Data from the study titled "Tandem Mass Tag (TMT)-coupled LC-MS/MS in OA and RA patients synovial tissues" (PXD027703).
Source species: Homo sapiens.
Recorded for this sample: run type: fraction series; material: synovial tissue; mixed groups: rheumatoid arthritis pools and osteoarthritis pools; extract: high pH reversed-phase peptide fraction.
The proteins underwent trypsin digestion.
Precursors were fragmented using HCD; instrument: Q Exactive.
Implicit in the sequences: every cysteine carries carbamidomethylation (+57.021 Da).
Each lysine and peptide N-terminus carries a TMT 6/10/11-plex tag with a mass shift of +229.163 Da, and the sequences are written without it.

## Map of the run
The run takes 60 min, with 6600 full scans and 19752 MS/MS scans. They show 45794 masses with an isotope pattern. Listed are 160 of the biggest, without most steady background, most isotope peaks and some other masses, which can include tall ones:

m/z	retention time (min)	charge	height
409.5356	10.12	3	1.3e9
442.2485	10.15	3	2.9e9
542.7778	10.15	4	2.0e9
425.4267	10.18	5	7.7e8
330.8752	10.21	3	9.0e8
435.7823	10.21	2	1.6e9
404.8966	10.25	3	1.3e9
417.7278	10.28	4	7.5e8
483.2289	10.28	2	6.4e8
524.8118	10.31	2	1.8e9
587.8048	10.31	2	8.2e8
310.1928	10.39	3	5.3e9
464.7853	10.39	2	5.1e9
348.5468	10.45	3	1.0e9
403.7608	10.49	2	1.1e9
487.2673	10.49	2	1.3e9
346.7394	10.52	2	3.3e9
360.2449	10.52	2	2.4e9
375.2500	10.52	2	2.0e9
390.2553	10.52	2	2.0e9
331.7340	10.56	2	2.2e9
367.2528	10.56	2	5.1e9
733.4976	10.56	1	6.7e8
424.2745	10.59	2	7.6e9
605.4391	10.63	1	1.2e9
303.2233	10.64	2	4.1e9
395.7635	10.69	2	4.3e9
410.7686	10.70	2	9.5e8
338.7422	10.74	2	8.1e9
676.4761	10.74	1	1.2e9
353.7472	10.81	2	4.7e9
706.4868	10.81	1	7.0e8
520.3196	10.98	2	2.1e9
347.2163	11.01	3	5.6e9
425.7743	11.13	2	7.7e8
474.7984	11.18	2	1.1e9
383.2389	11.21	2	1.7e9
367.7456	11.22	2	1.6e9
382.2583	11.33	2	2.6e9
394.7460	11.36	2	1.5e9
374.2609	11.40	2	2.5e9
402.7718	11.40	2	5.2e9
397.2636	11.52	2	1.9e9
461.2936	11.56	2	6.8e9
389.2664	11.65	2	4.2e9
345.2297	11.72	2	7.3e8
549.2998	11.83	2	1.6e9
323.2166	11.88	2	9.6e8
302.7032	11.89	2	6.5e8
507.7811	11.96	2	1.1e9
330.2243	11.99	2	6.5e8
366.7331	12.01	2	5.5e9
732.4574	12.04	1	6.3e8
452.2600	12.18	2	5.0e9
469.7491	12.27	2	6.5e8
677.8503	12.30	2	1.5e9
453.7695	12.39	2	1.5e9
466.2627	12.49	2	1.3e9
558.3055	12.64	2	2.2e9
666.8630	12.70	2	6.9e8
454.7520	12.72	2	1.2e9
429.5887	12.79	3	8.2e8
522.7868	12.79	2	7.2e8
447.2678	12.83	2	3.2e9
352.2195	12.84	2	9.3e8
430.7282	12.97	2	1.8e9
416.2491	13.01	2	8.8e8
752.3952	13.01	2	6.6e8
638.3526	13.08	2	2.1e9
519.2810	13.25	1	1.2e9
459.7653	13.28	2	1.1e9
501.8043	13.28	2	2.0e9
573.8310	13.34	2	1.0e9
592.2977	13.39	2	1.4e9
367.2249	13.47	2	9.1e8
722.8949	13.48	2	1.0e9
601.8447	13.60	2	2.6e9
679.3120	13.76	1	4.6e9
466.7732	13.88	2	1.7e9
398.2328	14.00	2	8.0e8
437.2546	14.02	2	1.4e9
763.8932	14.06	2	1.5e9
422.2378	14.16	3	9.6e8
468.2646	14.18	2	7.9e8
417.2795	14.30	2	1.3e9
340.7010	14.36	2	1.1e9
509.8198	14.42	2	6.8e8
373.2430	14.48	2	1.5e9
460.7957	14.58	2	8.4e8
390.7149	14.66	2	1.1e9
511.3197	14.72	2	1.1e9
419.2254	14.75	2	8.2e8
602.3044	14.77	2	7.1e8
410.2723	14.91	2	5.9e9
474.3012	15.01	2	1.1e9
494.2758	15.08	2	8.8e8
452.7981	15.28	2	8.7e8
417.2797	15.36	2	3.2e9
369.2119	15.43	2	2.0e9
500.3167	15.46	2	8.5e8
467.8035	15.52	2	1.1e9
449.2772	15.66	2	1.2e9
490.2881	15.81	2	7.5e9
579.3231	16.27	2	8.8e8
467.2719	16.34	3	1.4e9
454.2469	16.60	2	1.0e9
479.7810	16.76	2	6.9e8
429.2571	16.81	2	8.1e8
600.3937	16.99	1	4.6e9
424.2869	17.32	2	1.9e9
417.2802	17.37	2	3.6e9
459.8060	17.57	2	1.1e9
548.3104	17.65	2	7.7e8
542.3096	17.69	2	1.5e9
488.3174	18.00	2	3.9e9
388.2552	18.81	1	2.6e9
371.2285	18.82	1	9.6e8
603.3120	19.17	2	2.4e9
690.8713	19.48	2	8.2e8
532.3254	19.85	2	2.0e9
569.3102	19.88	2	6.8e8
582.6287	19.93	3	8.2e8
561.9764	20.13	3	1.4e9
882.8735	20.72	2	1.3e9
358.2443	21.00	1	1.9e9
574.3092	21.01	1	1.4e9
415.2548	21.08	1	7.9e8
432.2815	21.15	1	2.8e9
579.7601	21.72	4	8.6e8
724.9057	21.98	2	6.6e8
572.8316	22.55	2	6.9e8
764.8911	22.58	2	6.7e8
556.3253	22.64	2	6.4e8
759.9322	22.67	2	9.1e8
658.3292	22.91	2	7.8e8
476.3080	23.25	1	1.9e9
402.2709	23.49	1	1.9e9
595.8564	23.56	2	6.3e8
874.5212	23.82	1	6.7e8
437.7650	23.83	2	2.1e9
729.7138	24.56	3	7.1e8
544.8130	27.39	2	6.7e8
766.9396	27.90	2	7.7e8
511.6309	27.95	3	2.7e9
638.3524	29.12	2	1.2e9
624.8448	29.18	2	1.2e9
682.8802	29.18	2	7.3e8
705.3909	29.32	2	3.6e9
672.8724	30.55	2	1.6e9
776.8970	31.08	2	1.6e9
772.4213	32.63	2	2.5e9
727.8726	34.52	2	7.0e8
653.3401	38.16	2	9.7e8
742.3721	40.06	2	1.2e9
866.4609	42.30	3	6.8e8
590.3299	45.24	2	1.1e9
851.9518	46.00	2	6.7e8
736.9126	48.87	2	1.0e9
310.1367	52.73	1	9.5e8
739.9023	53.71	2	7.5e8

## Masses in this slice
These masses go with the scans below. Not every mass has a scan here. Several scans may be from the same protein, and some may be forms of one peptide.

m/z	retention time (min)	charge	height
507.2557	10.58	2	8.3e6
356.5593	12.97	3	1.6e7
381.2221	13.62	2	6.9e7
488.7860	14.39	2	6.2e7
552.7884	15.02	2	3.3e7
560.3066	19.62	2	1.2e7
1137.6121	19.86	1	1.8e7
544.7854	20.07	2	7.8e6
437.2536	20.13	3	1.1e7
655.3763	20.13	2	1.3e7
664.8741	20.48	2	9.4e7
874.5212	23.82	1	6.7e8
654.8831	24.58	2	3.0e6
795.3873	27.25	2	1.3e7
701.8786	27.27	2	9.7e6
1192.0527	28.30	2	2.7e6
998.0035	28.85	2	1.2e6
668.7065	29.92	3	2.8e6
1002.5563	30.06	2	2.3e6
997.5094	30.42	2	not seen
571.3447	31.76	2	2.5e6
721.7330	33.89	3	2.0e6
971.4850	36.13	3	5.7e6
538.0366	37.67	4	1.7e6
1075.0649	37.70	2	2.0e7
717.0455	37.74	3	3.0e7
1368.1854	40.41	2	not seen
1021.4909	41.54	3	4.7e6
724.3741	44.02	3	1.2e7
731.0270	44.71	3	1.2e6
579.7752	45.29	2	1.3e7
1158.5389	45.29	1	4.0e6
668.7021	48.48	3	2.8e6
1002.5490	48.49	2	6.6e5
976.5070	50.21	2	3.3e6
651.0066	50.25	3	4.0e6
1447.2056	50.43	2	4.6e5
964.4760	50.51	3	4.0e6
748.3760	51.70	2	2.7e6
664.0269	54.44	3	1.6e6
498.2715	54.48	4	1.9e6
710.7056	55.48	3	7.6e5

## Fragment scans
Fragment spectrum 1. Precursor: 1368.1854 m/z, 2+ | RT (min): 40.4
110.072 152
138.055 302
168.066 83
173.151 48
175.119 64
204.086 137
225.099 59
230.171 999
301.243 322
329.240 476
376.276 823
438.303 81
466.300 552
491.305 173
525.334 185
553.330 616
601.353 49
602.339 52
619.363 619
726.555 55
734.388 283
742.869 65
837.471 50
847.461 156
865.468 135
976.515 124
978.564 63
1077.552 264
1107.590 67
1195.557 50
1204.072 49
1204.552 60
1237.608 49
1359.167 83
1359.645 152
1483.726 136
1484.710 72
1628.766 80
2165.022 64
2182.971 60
Peak annotations: 376.276 (y1), 491.305 (y2), 619.363 (y3), 734.388 (y4), 847.461 (y5), 976.515 (y6), 1077.552 (y7), 1628.766 (y11), 1204.072 (y19++), 329.240 (b1), 466.300 (b2), 553.330 (b3), 865.468 (b7), 978.564 (b8), 1107.590 (b9), 601.353 (y3-H2O), 602.339 (y3-NH3), 2165.022 (y17-H2O), 1195.557 (y19-NH3++), 301.243 (a1), 438.303 (a2), 525.334 (a3), 1359.167 (precursor-H2O++), 225.099 (int HS), 110.072 (H immonium), 230.171 (cleaved tag)
Call: VHSPSGALEECYVTEIDQDK
ID confidence: 99%
Source protein: Filamin-A (FLNA, P21333)

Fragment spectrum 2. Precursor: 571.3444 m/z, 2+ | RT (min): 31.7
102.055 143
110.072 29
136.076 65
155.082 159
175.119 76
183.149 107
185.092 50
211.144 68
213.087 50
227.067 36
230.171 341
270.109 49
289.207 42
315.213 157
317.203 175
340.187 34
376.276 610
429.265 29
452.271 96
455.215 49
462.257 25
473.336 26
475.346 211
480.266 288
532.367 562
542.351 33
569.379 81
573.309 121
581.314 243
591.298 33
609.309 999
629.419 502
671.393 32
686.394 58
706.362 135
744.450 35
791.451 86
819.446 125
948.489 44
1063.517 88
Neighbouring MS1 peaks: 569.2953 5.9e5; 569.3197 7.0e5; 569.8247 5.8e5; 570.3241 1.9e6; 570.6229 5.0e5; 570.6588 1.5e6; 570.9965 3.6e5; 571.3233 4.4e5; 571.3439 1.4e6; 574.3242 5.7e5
Peak annotations: 175.119 (y1), 569.379 (y5), 573.309 (b3), 686.394 (b4), 102.055 (E immonium), 230.171 (cleaved tag)
Call: VEDIPLAR
ID confidence: 90%
Source protein: Apolipoprotein B-100 (APOB, P04114)

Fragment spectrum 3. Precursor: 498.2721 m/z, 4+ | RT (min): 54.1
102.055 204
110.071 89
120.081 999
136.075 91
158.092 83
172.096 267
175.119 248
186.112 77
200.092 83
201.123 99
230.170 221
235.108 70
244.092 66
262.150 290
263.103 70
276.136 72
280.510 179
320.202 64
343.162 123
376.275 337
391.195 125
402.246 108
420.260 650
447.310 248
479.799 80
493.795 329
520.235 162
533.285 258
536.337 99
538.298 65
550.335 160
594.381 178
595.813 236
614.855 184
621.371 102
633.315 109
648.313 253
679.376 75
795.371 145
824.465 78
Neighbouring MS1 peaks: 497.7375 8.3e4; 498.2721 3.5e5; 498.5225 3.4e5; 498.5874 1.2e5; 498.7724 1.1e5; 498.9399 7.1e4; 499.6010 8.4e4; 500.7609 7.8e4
Peak annotations: 175.119 (y1), 262.150 (y2), 391.195 (y3), 520.235 (y4), 633.315 (y5), 420.260 (b3++), 280.510 (b3+++), 493.795 (b4++), 550.335 (b5++), 614.855 (b6++), 679.376 (b7++), 158.092 (y1-NH3), 235.108 (int DF-CO), 263.103 (int DF), 102.055 (E immonium), 110.071 (H immonium), 120.081 (F immonium), 230.170 (cleaved tag)
Call: HKDFLEELEESR
ID confidence: 99%
Source protein: Spectrin beta chain, erythrocytic (SPTB, P11277)

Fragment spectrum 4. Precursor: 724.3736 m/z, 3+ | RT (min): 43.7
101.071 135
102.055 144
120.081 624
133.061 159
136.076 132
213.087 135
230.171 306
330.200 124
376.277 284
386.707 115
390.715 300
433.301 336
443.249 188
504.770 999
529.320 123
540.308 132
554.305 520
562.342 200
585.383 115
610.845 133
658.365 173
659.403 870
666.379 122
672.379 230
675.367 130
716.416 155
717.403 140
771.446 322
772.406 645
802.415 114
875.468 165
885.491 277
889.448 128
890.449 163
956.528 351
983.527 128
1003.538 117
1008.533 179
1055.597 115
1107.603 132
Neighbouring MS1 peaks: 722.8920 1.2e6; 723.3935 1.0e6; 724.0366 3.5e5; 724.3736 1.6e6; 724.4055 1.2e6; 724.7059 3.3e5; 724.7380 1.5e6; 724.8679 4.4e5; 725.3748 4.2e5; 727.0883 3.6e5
Peak annotations: no assignments
Call: not identified

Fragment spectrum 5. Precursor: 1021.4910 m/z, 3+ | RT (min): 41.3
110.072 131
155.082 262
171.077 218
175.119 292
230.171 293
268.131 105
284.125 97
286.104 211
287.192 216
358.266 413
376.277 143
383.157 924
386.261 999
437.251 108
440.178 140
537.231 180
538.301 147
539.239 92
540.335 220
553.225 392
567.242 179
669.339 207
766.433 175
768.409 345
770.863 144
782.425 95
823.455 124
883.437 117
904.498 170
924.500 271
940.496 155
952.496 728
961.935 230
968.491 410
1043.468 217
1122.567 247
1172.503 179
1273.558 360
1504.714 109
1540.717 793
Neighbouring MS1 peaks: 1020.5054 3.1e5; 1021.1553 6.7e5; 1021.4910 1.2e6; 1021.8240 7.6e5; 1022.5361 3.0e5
Peak annotations: 376.277 (y1), 287.192 (b1), 904.498 (b8), 358.266 (y1-H2O), 230.171 (cleaved tag)
Call: GISTSAASPAVGTVGMDMDEDDDFSK isolated at M+1
ID confidence: 50%
Source protein: Apolipoprotein B-100 (APOB, P04114), if the peptide is right

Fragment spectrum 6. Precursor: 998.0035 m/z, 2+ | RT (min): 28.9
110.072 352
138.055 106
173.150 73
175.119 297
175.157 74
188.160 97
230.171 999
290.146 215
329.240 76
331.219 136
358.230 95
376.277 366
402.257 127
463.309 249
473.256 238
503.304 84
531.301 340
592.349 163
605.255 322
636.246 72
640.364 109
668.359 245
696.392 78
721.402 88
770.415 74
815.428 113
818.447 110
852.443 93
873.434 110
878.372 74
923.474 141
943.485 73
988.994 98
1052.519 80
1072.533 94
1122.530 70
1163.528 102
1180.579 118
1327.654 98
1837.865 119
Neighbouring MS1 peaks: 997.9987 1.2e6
Peak annotations: 376.277 (y1), 463.309 (y2), 592.349 (y3), 721.402 (y4), 852.443 (y5), 923.474 (y6), 1052.519 (y7), 1180.579 (y8), 1327.654 (y9), 331.219 (b1), 402.257 (b2), 531.301 (b3), 668.359 (b4), 815.428 (b5), 943.485 (b6), 1072.533 (b7), 503.304 (a3), 640.364 (a4), 988.994 (precursor-H2O++), 110.072 (H immonium), 230.171 (cleaved tag)
Call: TAEHFQEAMEESK
ID confidence: 99%
Source protein: 45 kDa calcium-binding protein (SDF4, Q9BRK5)

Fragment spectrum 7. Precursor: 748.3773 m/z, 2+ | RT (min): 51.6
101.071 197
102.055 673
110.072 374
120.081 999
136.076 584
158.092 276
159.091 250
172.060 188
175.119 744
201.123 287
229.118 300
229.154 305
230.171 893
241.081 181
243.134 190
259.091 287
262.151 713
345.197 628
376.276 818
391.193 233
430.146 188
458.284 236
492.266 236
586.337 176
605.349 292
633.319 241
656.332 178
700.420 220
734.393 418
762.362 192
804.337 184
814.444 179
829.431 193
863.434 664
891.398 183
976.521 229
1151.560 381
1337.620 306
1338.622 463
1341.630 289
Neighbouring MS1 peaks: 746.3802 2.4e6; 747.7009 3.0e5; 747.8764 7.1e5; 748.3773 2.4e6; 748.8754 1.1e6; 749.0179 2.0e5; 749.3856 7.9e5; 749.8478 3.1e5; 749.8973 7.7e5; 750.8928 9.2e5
Against scan 3, this peptide measures about 494.32 Da lighter. The peaks in common include that scan's y1, y2, y3 and y5.
Peak annotations: 175.119 (y1), 262.151 (y2), 391.193 (y3), 633.319 (y5), 762.362 (y6), 891.398 (y7), 1151.560 (y9), 345.197 (b1), 492.266 (b2), 605.349 (b3), 734.393 (b4), 863.434 (b5), 976.521 (b6), 158.092 (y1-NH3), 241.081 (int EE-H2O), 243.134 (int LE), 259.091 (int EE), 102.055 (E immonium), 120.081 (F immonium), 230.171 (cleaved tag)
Call: DFLEELEESR
ID confidence: 99%
Source protein: Spectrin beta chain, erythrocytic (SPTB, P11277)

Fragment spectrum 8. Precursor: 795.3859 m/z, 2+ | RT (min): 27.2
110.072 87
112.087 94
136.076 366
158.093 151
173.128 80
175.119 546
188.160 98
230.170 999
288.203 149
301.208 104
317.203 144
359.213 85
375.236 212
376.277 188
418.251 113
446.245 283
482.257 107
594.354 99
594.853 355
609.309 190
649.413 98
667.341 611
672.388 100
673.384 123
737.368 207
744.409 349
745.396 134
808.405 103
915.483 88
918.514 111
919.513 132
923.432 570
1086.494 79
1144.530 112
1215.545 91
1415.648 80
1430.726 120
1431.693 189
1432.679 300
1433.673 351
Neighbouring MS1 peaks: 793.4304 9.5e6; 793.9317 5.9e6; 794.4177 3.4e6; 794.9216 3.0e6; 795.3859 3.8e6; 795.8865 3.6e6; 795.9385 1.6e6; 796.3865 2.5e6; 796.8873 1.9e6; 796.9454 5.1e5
Peak annotations: 175.119 (y1), 288.203 (y2), 375.236 (y3), 667.341 (y5), 1144.530 (y9), 317.203 (b1), 446.245 (b2), 609.309 (b3), 737.368 (b4), 808.405 (b5), 923.432 (b6), 1086.494 (b7), 1215.545 (b8), 1415.648 (b10), 158.093 (y1-NH3), 418.251 (a2), 112.087 (R-NH3 immonium), 136.076 (Y immonium), 230.170 (cleaved tag)
Call: SEYQADYESLR
ID confidence: 99%
Source protein: Apolipoprotein B-100 (APOB, P04114)

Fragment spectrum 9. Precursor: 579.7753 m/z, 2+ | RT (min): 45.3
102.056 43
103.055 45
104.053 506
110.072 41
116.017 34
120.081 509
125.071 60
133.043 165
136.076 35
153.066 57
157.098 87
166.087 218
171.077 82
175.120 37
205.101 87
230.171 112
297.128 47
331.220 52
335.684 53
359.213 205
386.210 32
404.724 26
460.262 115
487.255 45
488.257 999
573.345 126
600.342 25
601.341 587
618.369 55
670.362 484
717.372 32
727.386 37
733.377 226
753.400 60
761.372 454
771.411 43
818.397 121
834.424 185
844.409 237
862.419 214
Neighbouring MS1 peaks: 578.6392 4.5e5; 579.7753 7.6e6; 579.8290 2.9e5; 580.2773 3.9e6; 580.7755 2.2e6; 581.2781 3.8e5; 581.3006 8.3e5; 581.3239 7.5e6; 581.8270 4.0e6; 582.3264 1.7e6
Peak annotations: 166.087 (y1), 297.128 (y2), 359.213 (b1), 488.257 (b2), 601.341 (b3), 761.372 (b4), 862.419 (b5), 844.409 (b5-H2O), 331.220 (a1), 460.262 (a2), 573.345 (a3), 733.377 (a4), 834.424 (a5), 102.056 (E immonium), 104.053 (M immonium), 120.081 (F immonium), 133.043 (C(cam) immonium), 230.171 (cleaved tag)
Call: EELCTMF
ID confidence: 99%
Source protein: Apolipoprotein B-100 (APOB, P04114)

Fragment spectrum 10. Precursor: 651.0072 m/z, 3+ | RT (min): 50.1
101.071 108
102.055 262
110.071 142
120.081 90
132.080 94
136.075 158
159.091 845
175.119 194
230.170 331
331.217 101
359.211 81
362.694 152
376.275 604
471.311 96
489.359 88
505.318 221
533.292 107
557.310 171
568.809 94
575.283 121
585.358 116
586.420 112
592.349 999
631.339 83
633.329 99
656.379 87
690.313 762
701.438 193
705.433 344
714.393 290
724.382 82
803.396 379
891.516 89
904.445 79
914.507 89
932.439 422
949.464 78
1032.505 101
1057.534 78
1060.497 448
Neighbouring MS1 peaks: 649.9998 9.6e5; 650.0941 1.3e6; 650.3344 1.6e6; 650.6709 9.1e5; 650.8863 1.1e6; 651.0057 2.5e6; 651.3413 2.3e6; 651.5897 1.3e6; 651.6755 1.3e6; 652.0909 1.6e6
Peak annotations: 376.275 (y1), 505.318 (y2), 592.349 (y3), 705.433 (y4), 891.516 (y5), 359.211 (b1), 575.283 (b3), 690.313 (b4), 803.396 (b5), 932.439 (b6), 1060.497 (b7), 331.217 (a1), 904.445 (a6), 1032.505 (a7), 101.071 (Q immonium), 102.055 (E immonium), 159.091 (W immonium), 230.170 (cleaved tag)
Call: ETDDLEQWISEK
ID confidence: 99%
Source protein: Spectrin beta chain, erythrocytic (SPTB, P11277)

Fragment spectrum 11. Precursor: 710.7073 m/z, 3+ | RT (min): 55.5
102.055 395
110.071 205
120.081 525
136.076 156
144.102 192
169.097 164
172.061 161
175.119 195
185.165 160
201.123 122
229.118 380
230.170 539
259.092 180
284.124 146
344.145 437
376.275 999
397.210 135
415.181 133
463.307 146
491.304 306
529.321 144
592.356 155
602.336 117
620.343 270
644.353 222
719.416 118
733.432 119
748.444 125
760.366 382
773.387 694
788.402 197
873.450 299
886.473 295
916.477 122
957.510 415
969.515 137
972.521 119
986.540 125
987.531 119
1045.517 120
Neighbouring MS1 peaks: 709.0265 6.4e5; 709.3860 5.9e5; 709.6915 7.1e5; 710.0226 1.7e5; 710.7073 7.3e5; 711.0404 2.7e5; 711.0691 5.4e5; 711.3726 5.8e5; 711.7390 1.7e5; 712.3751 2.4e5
Peak annotations: 175.119 (y1), 916.477 (y8), 1045.517 (y9), 760.366 (b5), 873.450 (b6), 986.540 (b7), 620.343 (y11-H2O++), 969.515 (b7-NH3), 102.055 (E immonium), 230.170 (cleaved tag)
Call: TDEQGLIVEDLVEEVGR
ID confidence: 90%
Source protein: Ras GTPase-activating protein 1 (RASA1, P20936)

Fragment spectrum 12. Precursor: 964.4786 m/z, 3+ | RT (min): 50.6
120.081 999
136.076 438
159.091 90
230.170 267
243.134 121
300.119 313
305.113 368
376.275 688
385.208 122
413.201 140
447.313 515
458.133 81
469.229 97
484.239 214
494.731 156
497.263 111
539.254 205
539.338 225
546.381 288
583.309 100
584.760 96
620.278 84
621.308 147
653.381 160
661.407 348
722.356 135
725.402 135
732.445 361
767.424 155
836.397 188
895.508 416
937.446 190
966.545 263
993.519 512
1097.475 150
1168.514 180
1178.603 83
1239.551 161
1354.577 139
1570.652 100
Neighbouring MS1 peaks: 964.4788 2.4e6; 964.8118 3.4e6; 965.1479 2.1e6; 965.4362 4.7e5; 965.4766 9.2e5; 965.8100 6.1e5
Peak annotations: 376.275 (y1), 447.313 (y2), 546.381 (y3), 661.407 (y4), 732.445 (y5), 895.508 (y6), 966.545 (y7), 621.308 (b3), 722.356 (b4), 836.397 (b5), 937.446 (b6), 1097.475 (b7), 1168.514 (b8), 1239.551 (b9), 1354.577 (b10), 1570.652 (b12), 243.134 (int EI), 120.081 (F immonium), 136.076 (Y immonium), 230.170 (cleaved tag)
Call: DEFTNTCAADSEIELAYADVAK
ID confidence: 99%
Source protein: Chloride intracellular channel protein 5 (CLIC5, Q9NZA1)

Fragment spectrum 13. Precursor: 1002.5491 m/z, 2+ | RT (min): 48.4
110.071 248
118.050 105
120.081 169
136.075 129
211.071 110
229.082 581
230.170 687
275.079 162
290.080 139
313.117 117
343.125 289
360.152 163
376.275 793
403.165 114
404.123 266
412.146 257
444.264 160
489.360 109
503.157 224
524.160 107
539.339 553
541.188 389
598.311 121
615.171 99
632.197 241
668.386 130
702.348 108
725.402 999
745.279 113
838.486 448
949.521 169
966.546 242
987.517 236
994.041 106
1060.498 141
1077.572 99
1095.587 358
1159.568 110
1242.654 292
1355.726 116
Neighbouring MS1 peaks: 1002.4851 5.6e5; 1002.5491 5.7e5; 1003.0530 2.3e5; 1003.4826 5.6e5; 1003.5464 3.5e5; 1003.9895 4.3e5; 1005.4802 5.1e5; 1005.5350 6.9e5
Peak annotations: 376.275 (y1), 489.360 (y2), 444.264 (b2), 702.348 (b4), 1060.498 (b7), 1159.568 (b8), 994.041 (precursor-NH3++), 230.170 (cleaved tag)
Call: VDEETQEVLENLK
ID confidence: 99%
Source protein: 45 kDa calcium-binding protein (SDF4, Q9BRK5)

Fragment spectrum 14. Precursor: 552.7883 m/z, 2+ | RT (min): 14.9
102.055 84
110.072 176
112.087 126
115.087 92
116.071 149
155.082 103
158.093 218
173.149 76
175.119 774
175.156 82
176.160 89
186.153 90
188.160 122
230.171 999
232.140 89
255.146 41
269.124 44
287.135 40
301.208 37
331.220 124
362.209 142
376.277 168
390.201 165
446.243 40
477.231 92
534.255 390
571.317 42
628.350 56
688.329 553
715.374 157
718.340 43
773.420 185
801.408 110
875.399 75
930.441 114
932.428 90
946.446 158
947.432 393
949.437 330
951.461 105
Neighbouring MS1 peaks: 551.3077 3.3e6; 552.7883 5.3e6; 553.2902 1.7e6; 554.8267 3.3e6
Peak annotations: 175.119 (y1), 571.317 (y5), 628.350 (y6), 715.374 (y7), 390.201 (b1), 477.231 (b2), 534.255 (b3), 688.329 (b5), 801.408 (b6), 930.441 (b7), 158.093 (y1-NH3), 287.135 (y2-NH3), 362.209 (a1), 773.420 (a6), 155.082 (int GP), 102.055 (E immonium), 112.087 (R-NH3 immonium), 230.171 (cleaved tag)
Call: CSGPGLER
ID confidence: 99%
Source protein: Filamin-A (FLNA, P21333)

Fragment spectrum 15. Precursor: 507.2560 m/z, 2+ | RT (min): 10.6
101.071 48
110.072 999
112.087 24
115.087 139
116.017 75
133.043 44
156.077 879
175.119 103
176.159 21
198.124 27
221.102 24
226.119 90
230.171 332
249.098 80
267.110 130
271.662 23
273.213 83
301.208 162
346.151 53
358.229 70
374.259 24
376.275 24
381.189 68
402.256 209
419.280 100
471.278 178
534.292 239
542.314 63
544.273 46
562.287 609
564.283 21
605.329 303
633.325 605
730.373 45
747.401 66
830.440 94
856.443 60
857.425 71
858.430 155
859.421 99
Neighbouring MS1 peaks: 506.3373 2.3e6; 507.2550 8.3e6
Peak annotations: 156.077 (y1), 381.189 (y3), 301.208 (b1), 402.256 (b2), 562.287 (b3), 633.325 (b4), 730.373 (b5), 858.430 (b6), 267.110 (y2-NH3), 544.273 (b3-H2O), 273.213 (a1), 374.259 (a2), 534.292 (a3), 605.329 (a4), 830.440 (a6), 198.124 (int PQ-CO), 226.119 (int PQ), 101.071 (Q immonium), 110.072 (H immonium), 133.043 (C(cam) immonium), 230.171 (cleaved tag)
Call: ATCAPQH
ID confidence: 98%
Source protein: Filamin-A (FLNA, P21333)

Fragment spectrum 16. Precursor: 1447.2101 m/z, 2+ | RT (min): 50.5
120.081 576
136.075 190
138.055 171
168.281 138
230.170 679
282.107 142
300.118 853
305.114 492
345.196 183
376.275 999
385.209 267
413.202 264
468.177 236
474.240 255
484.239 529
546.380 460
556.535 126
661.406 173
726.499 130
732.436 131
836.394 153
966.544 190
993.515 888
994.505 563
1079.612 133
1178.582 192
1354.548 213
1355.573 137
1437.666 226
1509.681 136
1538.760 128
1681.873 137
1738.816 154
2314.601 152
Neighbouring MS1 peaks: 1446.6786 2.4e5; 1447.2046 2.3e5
Peak annotations: 376.275 (y1), 546.380 (y3), 661.406 (y4), 966.544 (y7), 345.196 (b1), 474.240 (b2), 836.394 (b5), 120.081 (F immonium), 136.075 (Y immonium), 230.170 (cleaved tag)
Call: DEFTNTCAADSEIELAYADVAK isolated at M+2
ID confidence: 90%
Source protein: Chloride intracellular channel protein 5 (CLIC5, Q9NZA1)

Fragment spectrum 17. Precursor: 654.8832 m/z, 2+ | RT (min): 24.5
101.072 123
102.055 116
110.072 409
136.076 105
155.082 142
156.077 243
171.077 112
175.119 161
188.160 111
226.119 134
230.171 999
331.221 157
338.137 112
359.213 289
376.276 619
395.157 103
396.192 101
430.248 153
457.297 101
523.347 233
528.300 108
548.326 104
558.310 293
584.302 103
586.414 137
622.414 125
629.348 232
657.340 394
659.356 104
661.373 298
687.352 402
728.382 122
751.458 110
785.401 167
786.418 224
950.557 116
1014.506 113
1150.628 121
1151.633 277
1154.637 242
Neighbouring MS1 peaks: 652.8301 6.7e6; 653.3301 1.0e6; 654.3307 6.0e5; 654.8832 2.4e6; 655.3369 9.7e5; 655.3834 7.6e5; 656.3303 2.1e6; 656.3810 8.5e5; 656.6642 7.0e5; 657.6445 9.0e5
Peak annotations: 376.276 (y1), 523.347 (y2), 622.414 (y3), 751.458 (y4), 950.557 (y6), 359.213 (b1), 430.248 (b2), 558.310 (b3), 687.352 (b4), 786.418 (b5), 331.221 (a1), 659.356 (a4), 101.072 (Q immonium), 102.055 (E immonium), 230.171 (cleaved tag)
Call: EAQEVFK
ID confidence: 99%
Source protein: Apolipoprotein B-100 (APOB, P04114)

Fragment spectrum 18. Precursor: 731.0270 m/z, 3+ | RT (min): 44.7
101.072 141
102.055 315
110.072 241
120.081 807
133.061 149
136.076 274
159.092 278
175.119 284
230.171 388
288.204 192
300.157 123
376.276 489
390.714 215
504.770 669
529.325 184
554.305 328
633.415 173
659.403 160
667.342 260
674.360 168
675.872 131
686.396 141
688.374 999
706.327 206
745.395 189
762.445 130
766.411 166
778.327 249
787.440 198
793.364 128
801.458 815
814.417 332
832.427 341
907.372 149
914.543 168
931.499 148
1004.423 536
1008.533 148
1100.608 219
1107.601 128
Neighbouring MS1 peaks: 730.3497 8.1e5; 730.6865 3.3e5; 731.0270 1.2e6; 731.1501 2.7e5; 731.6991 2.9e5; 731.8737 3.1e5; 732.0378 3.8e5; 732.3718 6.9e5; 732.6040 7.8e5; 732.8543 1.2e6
Peak annotations: 175.119 (y1), 288.204 (y2), 529.325 (b2), 102.055 (E immonium), 159.092 (W immonium), 230.171 (cleaved tag)
Call: WLLEGTPSSASEGDEDLR
ID confidence: 60%
Source protein: Paralemmin-1 (PALM, O75781), if the peptide is right

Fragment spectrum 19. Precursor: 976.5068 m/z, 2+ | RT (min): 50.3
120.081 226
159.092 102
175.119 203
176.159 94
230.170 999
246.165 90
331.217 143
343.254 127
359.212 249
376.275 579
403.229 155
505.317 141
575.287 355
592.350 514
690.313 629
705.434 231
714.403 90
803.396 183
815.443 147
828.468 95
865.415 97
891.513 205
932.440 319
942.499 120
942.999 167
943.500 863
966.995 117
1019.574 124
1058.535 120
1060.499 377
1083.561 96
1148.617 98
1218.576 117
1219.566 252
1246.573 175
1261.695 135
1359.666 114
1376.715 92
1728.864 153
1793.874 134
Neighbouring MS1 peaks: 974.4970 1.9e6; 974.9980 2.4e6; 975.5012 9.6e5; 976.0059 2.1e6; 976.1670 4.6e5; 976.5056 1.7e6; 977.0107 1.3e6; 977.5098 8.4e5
Peak annotations: 376.275 (y1), 505.317 (y2), 592.350 (y3), 705.434 (y4), 891.513 (y5), 1019.574 (y6), 1148.617 (y7), 1261.695 (y8), 1376.715 (y9), 359.212 (b1), 575.287 (b3), 690.313 (b4), 803.396 (b5), 932.440 (b6), 1060.499 (b7), 1246.573 (b8), 1359.666 (b9), 331.217 (a1), 1218.576 (a8), 966.995 (precursor-H2O++), 159.092 (W immonium), 230.170 (cleaved tag)
Call: ETDDLEQWISEK isolated at M+1
ID confidence: 99%
Source protein: Spectrin beta chain, erythrocytic (SPTB, P11277)

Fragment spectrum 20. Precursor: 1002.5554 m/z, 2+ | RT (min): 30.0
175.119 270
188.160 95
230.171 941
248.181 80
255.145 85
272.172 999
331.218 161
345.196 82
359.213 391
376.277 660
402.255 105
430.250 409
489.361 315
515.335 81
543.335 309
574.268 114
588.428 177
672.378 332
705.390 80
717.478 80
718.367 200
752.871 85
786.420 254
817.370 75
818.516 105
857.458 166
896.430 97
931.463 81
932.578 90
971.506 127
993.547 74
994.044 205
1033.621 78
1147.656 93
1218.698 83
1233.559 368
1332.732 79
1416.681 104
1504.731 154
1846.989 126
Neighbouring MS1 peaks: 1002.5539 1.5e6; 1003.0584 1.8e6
Peak annotations: 376.277 (y1), 489.361 (y2), 588.428 (y3), 717.478 (y4), 818.516 (y5), 1033.621 (y7), 1147.656 (y8), 1218.698 (y9), 1332.732 (y10), 359.213 (b1), 430.250 (b2), 543.335 (b3), 672.378 (b4), 786.420 (b5), 857.458 (b6), 971.506 (b7), 1416.681 (b11), 331.218 (a1), 402.255 (a2), 515.335 (a3), 993.547 (precursor-H2O++), 994.044 (precursor-NH3++), 230.171 (cleaved tag)
Call: EALENANTNTEVLK
ID confidence: 99%
Source protein: Charged multivesicular body protein 4b (CHMP4B, Q9H444)

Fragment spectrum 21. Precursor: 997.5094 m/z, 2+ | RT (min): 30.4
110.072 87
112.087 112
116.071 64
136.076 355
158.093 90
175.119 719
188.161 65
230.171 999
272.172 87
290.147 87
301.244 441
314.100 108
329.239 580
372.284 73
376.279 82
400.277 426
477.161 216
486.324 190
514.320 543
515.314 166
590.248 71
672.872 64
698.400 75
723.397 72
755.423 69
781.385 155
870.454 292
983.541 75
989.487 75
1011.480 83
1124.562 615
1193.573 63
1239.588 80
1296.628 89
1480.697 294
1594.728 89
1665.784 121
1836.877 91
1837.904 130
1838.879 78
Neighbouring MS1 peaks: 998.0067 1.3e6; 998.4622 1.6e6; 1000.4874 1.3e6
Peak annotations: 175.119 (y1), 290.147 (y2), 781.385 (y6), 1011.480 (y8), 1124.562 (y9), 1239.588 (y10), 1480.697 (y13), 1594.728 (y14), 1665.784 (y15), 329.239 (b1), 400.277 (b2), 514.320 (b3), 698.400 (b5), 755.423 (b6), 870.454 (b7), 983.541 (b8), 158.093 (y1-NH3), 301.244 (a1), 372.284 (a2), 486.324 (a3), 112.087 (R-NH3 immonium), 136.076 (Y immonium), 230.171 (cleaved tag)
Call: VANPSGN[Deamidated]LTETYVQDR
ID confidence: 99%
Source protein: Filamin-A (FLNA, P21333)

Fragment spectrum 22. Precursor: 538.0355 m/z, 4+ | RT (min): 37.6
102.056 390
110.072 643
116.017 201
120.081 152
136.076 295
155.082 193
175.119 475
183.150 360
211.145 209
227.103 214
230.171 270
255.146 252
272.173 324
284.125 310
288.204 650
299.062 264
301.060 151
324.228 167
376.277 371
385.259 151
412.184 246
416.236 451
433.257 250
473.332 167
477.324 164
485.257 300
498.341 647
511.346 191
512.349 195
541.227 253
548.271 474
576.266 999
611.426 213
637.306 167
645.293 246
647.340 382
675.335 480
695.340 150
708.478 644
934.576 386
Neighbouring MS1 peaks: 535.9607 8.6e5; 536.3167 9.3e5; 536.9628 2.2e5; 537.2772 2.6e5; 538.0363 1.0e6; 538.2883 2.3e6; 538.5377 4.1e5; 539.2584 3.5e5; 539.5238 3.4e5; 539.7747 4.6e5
Peak annotations: 175.119 (y1), 272.173 (y2), 385.259 (y3), 498.341 (y4), 611.426 (y5), 708.478 (y6), 934.576 (y8), 416.236 (b2), 576.266 (b3), 675.335 (b4), 255.146 (y2-NH3), 548.271 (a3), 647.340 (a4), 155.082 (int PG), 183.150 (int PI-CO), 211.145 (int PI), 227.103 (int EP), 284.125 (int PGE), 324.228 (int PIL), 412.184 (int PGEQ), 541.227 (int PGEQE), 102.056 (E immonium), 230.171 (cleaved tag)
Call: GECVPGEQEPEPILIPR
ID confidence: 99%
Source protein: Protein AMBP (AMBP, P02760)

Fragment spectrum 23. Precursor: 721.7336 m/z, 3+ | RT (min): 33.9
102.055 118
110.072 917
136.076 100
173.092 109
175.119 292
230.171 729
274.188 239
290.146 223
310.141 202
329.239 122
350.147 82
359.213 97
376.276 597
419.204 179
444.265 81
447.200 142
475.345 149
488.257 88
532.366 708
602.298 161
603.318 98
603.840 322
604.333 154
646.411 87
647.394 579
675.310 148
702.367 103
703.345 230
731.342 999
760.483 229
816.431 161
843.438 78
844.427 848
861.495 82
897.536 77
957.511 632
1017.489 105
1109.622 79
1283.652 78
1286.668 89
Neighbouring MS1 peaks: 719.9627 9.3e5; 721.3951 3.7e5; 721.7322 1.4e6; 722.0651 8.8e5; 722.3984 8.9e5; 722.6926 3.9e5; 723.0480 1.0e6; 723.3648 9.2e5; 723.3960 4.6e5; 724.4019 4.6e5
Peak annotations: 376.276 (y1), 475.345 (y2), 532.366 (y3), 647.394 (y4), 760.483 (y5), 897.536 (y6), 1109.622 (y8), 603.840 (y9++), 359.213 (b1), 488.257 (b2), 602.298 (b3), 731.342 (b4), 844.427 (b5), 957.511 (b6), 703.345 (a4), 816.431 (a5), 310.141 (int PPD), 350.147 (int PDH), 447.200 (int PPDH), 675.310 (int PPDHLN[Deamidated]), 102.055 (E immonium), 110.072 (H immonium), 230.171 (cleaved tag)
Call: EENEILPPDHLN[Deamidated]GVK
ID confidence: 99%
Source protein: 45 kDa calcium-binding protein (SDF4, Q9BRK5)

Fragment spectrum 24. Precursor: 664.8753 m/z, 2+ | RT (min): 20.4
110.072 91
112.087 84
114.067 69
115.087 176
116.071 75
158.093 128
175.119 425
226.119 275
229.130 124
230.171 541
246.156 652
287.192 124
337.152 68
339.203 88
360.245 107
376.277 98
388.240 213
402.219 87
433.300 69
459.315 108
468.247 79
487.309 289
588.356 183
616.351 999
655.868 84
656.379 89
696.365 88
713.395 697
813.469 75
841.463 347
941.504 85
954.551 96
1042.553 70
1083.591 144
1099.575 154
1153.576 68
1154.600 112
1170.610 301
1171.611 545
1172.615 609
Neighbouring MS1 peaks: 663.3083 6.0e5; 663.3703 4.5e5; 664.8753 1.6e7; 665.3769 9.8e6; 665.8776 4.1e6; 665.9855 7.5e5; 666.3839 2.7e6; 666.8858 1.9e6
Peak annotations: 175.119 (y1), 246.156 (y2), 941.504 (y8), 1042.553 (y9), 287.192 (b1), 388.240 (b2), 487.309 (b3), 616.351 (b4), 841.463 (b6), 954.551 (b7), 1083.591 (b8), 158.093 (y1-NH3), 229.130 (y2-NH3), 696.365 (y6-NH3), 360.245 (a2), 459.315 (a3), 588.356 (a4), 813.469 (a6), 655.868 (precursor-H2O++), 226.119 (int PQ), 339.203 (int PQL), 468.247 (int EPQL), 112.087 (R-NH3 immonium), 230.171 (cleaved tag)
Call: GTVEPQLEAR
ID confidence: 99%
Source protein: Filamin-A (FLNA, P21333)

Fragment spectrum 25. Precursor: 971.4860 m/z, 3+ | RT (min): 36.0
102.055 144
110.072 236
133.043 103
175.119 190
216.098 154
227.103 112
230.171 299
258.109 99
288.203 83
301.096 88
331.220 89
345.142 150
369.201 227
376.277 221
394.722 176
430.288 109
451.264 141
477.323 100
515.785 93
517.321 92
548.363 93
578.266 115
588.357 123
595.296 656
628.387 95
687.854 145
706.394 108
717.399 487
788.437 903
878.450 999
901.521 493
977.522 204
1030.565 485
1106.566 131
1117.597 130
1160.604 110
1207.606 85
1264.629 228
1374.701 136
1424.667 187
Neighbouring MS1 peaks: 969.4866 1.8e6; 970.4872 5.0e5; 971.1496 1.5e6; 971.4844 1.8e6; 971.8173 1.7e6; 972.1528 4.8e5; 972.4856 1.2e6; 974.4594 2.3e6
Peak annotations: 376.277 (y1), 788.437 (b4), 394.722 (b4++), 901.521 (b5), 451.264 (b5++), 1030.565 (b6), 515.785 (b6++), 1117.597 (b7), 102.055 (E immonium), 110.072 (H immonium)
Call: QHHRLESRYSSSSGGSYEEEK isolated at M+1
ID confidence: 75%
Source protein: Protein furry homolog-like (FRYL, O94915), if the peptide is right

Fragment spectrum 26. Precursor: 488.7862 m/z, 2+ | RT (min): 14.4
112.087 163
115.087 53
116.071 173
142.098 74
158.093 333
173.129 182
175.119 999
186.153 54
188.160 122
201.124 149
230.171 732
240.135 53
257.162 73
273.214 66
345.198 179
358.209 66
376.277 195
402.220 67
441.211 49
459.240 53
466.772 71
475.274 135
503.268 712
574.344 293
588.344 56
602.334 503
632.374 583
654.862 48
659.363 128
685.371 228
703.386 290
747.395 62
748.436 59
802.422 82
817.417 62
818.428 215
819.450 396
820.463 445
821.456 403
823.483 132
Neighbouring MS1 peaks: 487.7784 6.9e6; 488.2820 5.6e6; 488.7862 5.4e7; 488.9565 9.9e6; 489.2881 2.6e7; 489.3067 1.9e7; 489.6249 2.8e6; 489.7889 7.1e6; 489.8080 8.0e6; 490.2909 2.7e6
Peak annotations: 175.119 (y1), 632.374 (y6), 345.198 (b1), 402.220 (b2), 503.268 (b3), 602.334 (b4), 703.386 (b5), 158.093 (y1-NH3), 257.162 (y2-NH3), 358.209 (y3-NH3), 685.371 (b5-H2O), 475.274 (a3), 574.344 (a4), 173.129 (int TV-CO), 201.124 (int TV), 112.087 (R-NH3 immonium), 230.171 (cleaved tag)
Call: DGTVTVR
ID confidence: 99%
Source protein: Filamin-A (FLNA, P21333) (or a close relative)

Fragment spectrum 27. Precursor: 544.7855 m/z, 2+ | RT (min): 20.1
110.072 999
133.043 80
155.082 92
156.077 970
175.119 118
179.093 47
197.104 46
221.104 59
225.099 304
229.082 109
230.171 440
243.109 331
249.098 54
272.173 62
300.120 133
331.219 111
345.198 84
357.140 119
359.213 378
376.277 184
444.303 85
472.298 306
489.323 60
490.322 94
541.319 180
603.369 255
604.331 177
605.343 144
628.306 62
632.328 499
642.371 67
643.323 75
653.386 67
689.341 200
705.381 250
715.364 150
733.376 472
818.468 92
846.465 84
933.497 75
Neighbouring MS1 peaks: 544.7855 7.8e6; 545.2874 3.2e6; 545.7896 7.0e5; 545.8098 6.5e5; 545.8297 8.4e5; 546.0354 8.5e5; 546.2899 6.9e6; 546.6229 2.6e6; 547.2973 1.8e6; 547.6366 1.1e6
Peak annotations: 156.077 (y1), 243.109 (y2), 359.213 (b1), 472.298 (b2), 632.328 (b3), 733.376 (b4), 846.465 (b5), 933.497 (b6), 225.099 (y2-H2O), 715.364 (b4-H2O), 331.219 (a1), 444.303 (a2), 604.331 (a3), 705.381 (a4), 818.468 (a5), 110.072 (H immonium), 133.043 (C(cam) immonium), 230.171 (cleaved tag)
Call: ELCTISH
ID confidence: 99%
Source protein: Apolipoprotein B-100 (APOB, P04114)

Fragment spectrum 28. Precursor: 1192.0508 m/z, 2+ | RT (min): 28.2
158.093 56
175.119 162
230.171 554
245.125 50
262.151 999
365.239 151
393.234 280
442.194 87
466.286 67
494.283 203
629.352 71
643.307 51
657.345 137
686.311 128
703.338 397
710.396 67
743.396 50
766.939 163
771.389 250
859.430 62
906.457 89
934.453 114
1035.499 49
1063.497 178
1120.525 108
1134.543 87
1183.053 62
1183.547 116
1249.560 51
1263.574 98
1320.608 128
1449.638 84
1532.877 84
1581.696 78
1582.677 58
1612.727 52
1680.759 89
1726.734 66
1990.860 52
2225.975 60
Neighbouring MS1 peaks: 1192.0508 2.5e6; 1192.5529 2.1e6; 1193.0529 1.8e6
Peak annotations: 175.119 (y1), 262.151 (y2), 703.338 (y7), 859.430 (y9), 1120.525 (y12), 1249.560 (y13), 1320.608 (y14), 1449.638 (y15), 1612.727 (y16), 1990.860 (y19), 393.234 (b1), 494.283 (b2), 657.345 (b3), 771.389 (b4), 934.453 (b5), 1063.497 (b6), 1134.543 (b7), 1263.574 (b8), 1581.696 (b12), 1680.759 (b13), 158.093 (y1-NH3), 245.125 (y2-NH3), 686.311 (y7-NH3), 365.239 (a1), 466.286 (a2), 629.352 (a3), 743.396 (a4), 906.457 (a5), 1035.499 (a6), 1183.053 (precursor-H2O++), 1183.547 (precursor-NH3++), 442.194 (int PGTAD), 230.171 (cleaved tag)
Call: YTYNYEAESSSGVPGTADSR
ID confidence: 99%
Source protein: Apolipoprotein B-100 (APOB, P04114)

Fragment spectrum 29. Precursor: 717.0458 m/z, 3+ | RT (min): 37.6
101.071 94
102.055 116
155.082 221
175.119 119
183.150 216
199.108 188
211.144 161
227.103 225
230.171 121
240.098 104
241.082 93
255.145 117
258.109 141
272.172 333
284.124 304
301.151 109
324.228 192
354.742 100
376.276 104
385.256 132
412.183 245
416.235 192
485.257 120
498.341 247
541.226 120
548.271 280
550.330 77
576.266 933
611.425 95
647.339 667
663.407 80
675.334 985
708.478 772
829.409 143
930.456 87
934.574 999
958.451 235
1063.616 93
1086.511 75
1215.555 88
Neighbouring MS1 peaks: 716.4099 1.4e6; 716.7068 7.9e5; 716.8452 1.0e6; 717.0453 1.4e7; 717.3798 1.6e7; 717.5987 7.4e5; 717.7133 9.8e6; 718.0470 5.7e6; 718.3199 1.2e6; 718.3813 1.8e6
The same neutral mass as scan 22, at another charge and at about the same time. Recurring here: scan 22's b4, y1, y2, y3, y4, y5, y6 and y8.
Peak annotations: 175.119 (y1), 272.172 (y2), 385.256 (y3), 498.341 (y4), 611.425 (y5), 708.478 (y6), 354.742 (y6++), 934.574 (y8), 1063.616 (y9), 416.235 (b2), 576.266 (b3), 675.334 (b4), 829.409 (b6), 958.451 (b7), 1086.511 (b8), 1215.555 (b9), 255.145 (y2-NH3), 548.271 (a3), 647.339 (a4), 930.456 (a7), 155.082 (int PG), 183.150 (int PI-CO), 199.108 (int EP-CO), 211.144 (int PI), 227.103 (int EP), 240.098 (int EQ-H2O), 258.109 (int EQ), 284.124 (int PGE), 324.228 (int PIL), 412.183 (int PGEQ), 541.226 (int PGEQE), 663.407 (int PEPILI), 101.071 (Q immonium), 102.055 (E immonium), 230.171 (cleaved tag)
Call: GECVPGEQEPEPILIPR
ID confidence: 99%
Source protein: Protein AMBP (AMBP, P02760)

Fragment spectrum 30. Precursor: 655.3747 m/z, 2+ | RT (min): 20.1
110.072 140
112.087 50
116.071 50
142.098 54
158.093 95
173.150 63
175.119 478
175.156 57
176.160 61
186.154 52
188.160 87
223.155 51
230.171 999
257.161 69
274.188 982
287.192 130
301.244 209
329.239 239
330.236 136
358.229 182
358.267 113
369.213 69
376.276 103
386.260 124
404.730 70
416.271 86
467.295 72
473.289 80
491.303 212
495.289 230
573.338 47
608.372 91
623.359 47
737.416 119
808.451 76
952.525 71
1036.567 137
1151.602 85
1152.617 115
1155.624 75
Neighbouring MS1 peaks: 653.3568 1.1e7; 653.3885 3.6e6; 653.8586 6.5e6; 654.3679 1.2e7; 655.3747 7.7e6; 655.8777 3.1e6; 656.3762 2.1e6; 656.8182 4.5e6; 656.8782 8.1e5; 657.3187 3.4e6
Peak annotations: 175.119 (y1), 274.188 (y2), 573.338 (y5), 952.525 (y8), 358.229 (b1), 495.289 (b2), 608.372 (b3), 737.416 (b4), 369.213 (b4++), 808.451 (b5), 404.730 (b5++), 1036.567 (b7), 158.093 (y1-NH3), 257.161 (y2-NH3), 330.236 (a1), 467.295 (a2), 110.072 (H immonium), 112.087 (R-NH3 immonium), 230.171 (cleaved tag)
Call: QHIEAIDVR
ID confidence: 99%
Source protein: Apolipoprotein B-100 (APOB, P04114)

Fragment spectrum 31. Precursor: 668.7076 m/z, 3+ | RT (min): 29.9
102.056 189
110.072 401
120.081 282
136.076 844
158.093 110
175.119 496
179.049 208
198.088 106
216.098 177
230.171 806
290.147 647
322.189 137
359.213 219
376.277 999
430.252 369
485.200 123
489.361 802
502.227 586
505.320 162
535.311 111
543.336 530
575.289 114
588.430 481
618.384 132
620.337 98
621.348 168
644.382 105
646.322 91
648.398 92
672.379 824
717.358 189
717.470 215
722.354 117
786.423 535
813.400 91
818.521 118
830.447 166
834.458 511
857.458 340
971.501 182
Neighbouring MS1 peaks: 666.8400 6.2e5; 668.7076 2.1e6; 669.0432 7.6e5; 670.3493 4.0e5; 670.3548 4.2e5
Same neutral mass as scan 20, at another charge and at about the same time. Recurring here: that scan's b5, b6, b7, y1, y2, y3, y4 and y5.
Peak annotations: 376.277 (y1), 489.361 (y2), 588.430 (y3), 717.470 (y4), 818.521 (y5), 359.213 (b1), 430.252 (b2), 543.336 (b3), 672.379 (b4), 786.423 (b5), 857.458 (b6), 971.501 (b7), 644.382 (a4), 198.088 (int NT-H2O), 216.098 (int NT), 102.056 (E immonium), 230.171 (cleaved tag)
Call: EALENANTNTEVLK
ID confidence: 99%
Source protein: Charged multivesicular body protein 4b (CHMP4B, Q9H444)

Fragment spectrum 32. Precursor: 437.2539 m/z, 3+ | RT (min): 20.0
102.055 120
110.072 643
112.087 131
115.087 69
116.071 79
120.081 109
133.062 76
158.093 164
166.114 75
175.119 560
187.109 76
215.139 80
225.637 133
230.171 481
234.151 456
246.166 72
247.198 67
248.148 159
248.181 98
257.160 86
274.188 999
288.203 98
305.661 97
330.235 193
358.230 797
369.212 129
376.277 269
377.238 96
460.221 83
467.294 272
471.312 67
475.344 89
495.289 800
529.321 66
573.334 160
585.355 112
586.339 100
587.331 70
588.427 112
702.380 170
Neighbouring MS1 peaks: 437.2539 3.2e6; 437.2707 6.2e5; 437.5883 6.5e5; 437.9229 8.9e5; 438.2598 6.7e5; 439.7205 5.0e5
The same neutral mass as scan 30, in a different charge state and at about the same time. Recurring here: scan 30's b1, b2, b4++, y1, y2 and y5.
Peak annotations: 175.119 (y1), 274.188 (y2), 573.334 (y5), 702.380 (y6), 358.230 (b1), 495.289 (b2), 248.148 (b2++), 369.212 (b4++), 158.093 (y1-NH3), 257.160 (y2-NH3), 330.235 (a1), 467.294 (a2), 102.055 (E immonium), 110.072 (H immonium), 112.087 (R-NH3 immonium), 230.171 (cleaved tag)
Call: QHIEAIDVR
ID confidence: 99%
Source protein: Apolipoprotein B-100 (APOB, P04114)

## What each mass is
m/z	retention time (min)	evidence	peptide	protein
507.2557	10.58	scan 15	ATCAPQH	FLNA
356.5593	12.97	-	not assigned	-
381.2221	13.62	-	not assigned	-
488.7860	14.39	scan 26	DGTVTVR	FLNA (or a close relative)
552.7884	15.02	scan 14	CSGPGLER	FLNA
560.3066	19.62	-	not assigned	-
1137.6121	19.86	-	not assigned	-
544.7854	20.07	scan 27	ELCTISH	APOB
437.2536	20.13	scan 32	QHIEAIDVR	APOB
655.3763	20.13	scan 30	QHIEAIDVR	APOB
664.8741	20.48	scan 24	GTVEPQLEAR	FLNA
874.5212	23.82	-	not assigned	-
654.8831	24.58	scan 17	EAQEVFK	APOB
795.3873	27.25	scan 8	SEYQADYESLR	APOB
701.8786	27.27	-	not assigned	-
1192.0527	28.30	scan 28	YTYNYEAESSSGVPGTADSR	APOB
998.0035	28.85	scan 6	TAEHFQEAMEESK	SDF4
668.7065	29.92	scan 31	EALENANTNTEVLK	CHMP4B
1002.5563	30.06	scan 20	EALENANTNTEVLK	CHMP4B
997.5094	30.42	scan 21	VANPSGN[Deamidated]LTETYVQDR	FLNA
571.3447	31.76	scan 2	VEDIPLAR	APOB
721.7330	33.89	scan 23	EENEILPPDHLN[Deamidated]GVK	SDF4
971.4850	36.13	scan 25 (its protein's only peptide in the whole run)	QHHRLESRYSSSSGGSYEEEK isolated at M+1 (uncertain)	FRYL, if the peptide is right (rests on one peptide)
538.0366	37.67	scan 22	GECVPGEQEPEPILIPR	AMBP
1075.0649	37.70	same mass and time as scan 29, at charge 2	GECVPGEQEPEPILIPR	AMBP
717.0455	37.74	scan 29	GECVPGEQEPEPILIPR	AMBP
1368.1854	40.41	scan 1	VHSPSGALEECYVTEIDQDK	FLNA
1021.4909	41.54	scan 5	GISTSAASPAVGTVGMDMDEDDDFSK isolated at M+1 (uncertain)	APOB, if the peptide is right
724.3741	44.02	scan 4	not assigned	-
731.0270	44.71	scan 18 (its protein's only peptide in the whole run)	WLLEGTPSSASEGDEDLR (uncertain)	PALM, if the peptide is right (rests on one peptide)
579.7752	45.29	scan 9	EELCTMF	APOB
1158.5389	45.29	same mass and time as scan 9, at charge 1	EELCTMF	APOB
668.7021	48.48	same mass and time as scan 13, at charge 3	VDEETQEVLENLK	SDF4
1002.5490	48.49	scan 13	VDEETQEVLENLK	SDF4
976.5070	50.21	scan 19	ETDDLEQWISEK isolated at M+1	SPTB
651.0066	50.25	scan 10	ETDDLEQWISEK	SPTB
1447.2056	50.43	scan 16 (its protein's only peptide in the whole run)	DEFTNTCAADSEIELAYADVAK isolated at M+2	CLIC5 (rests on one peptide)
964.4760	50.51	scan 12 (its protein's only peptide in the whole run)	DEFTNTCAADSEIELAYADVAK	CLIC5 (rests on one peptide)
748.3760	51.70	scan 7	DFLEELEESR	SPTB
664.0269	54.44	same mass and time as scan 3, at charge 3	HKDFLEELEESR	SPTB
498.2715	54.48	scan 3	HKDFLEELEESR	SPTB
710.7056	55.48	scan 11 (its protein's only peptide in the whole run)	TDEQGLIVEDLVEEVGR	RASA1 (rests on one peptide)

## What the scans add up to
- Scans 1, 14, 15, 21, 24 and 26: 6 peptides of Filamin-A (FLNA, P21333). These scans cover residues 428-437, 1165-1172, 1297-1312, 1825-1831, 2368-2387 and 2541-2547 of its 2647 residues. 1 of the peptides could also come from a close relative.
- Scans 2, 8, 9, 17, 27, 28, 30 and 32: 7 peptides of Apolipoprotein B-100 (APOB, P04114). These scans cover residues 52-71, 1600-1610, 2287-2295, 2698-2705, 3322-3328, 4214-4220 and 4279-4285 of its 4563 residues. Scan 5 may belong here too.
- Scans 3, 7, 10 and 19: 3 peptides of Spectrin beta chain, erythrocytic (SPTB, P11277). These scans cover residues 785-796 and 1698-1709 of its 2137 residues.
- Scans 6, 13 and 23: 3 peptides of 45 kDa calcium-binding protein (SDF4, Q9BRK5). These scans cover residues 52-66, 131-143 and 189-201 of its 362 residues.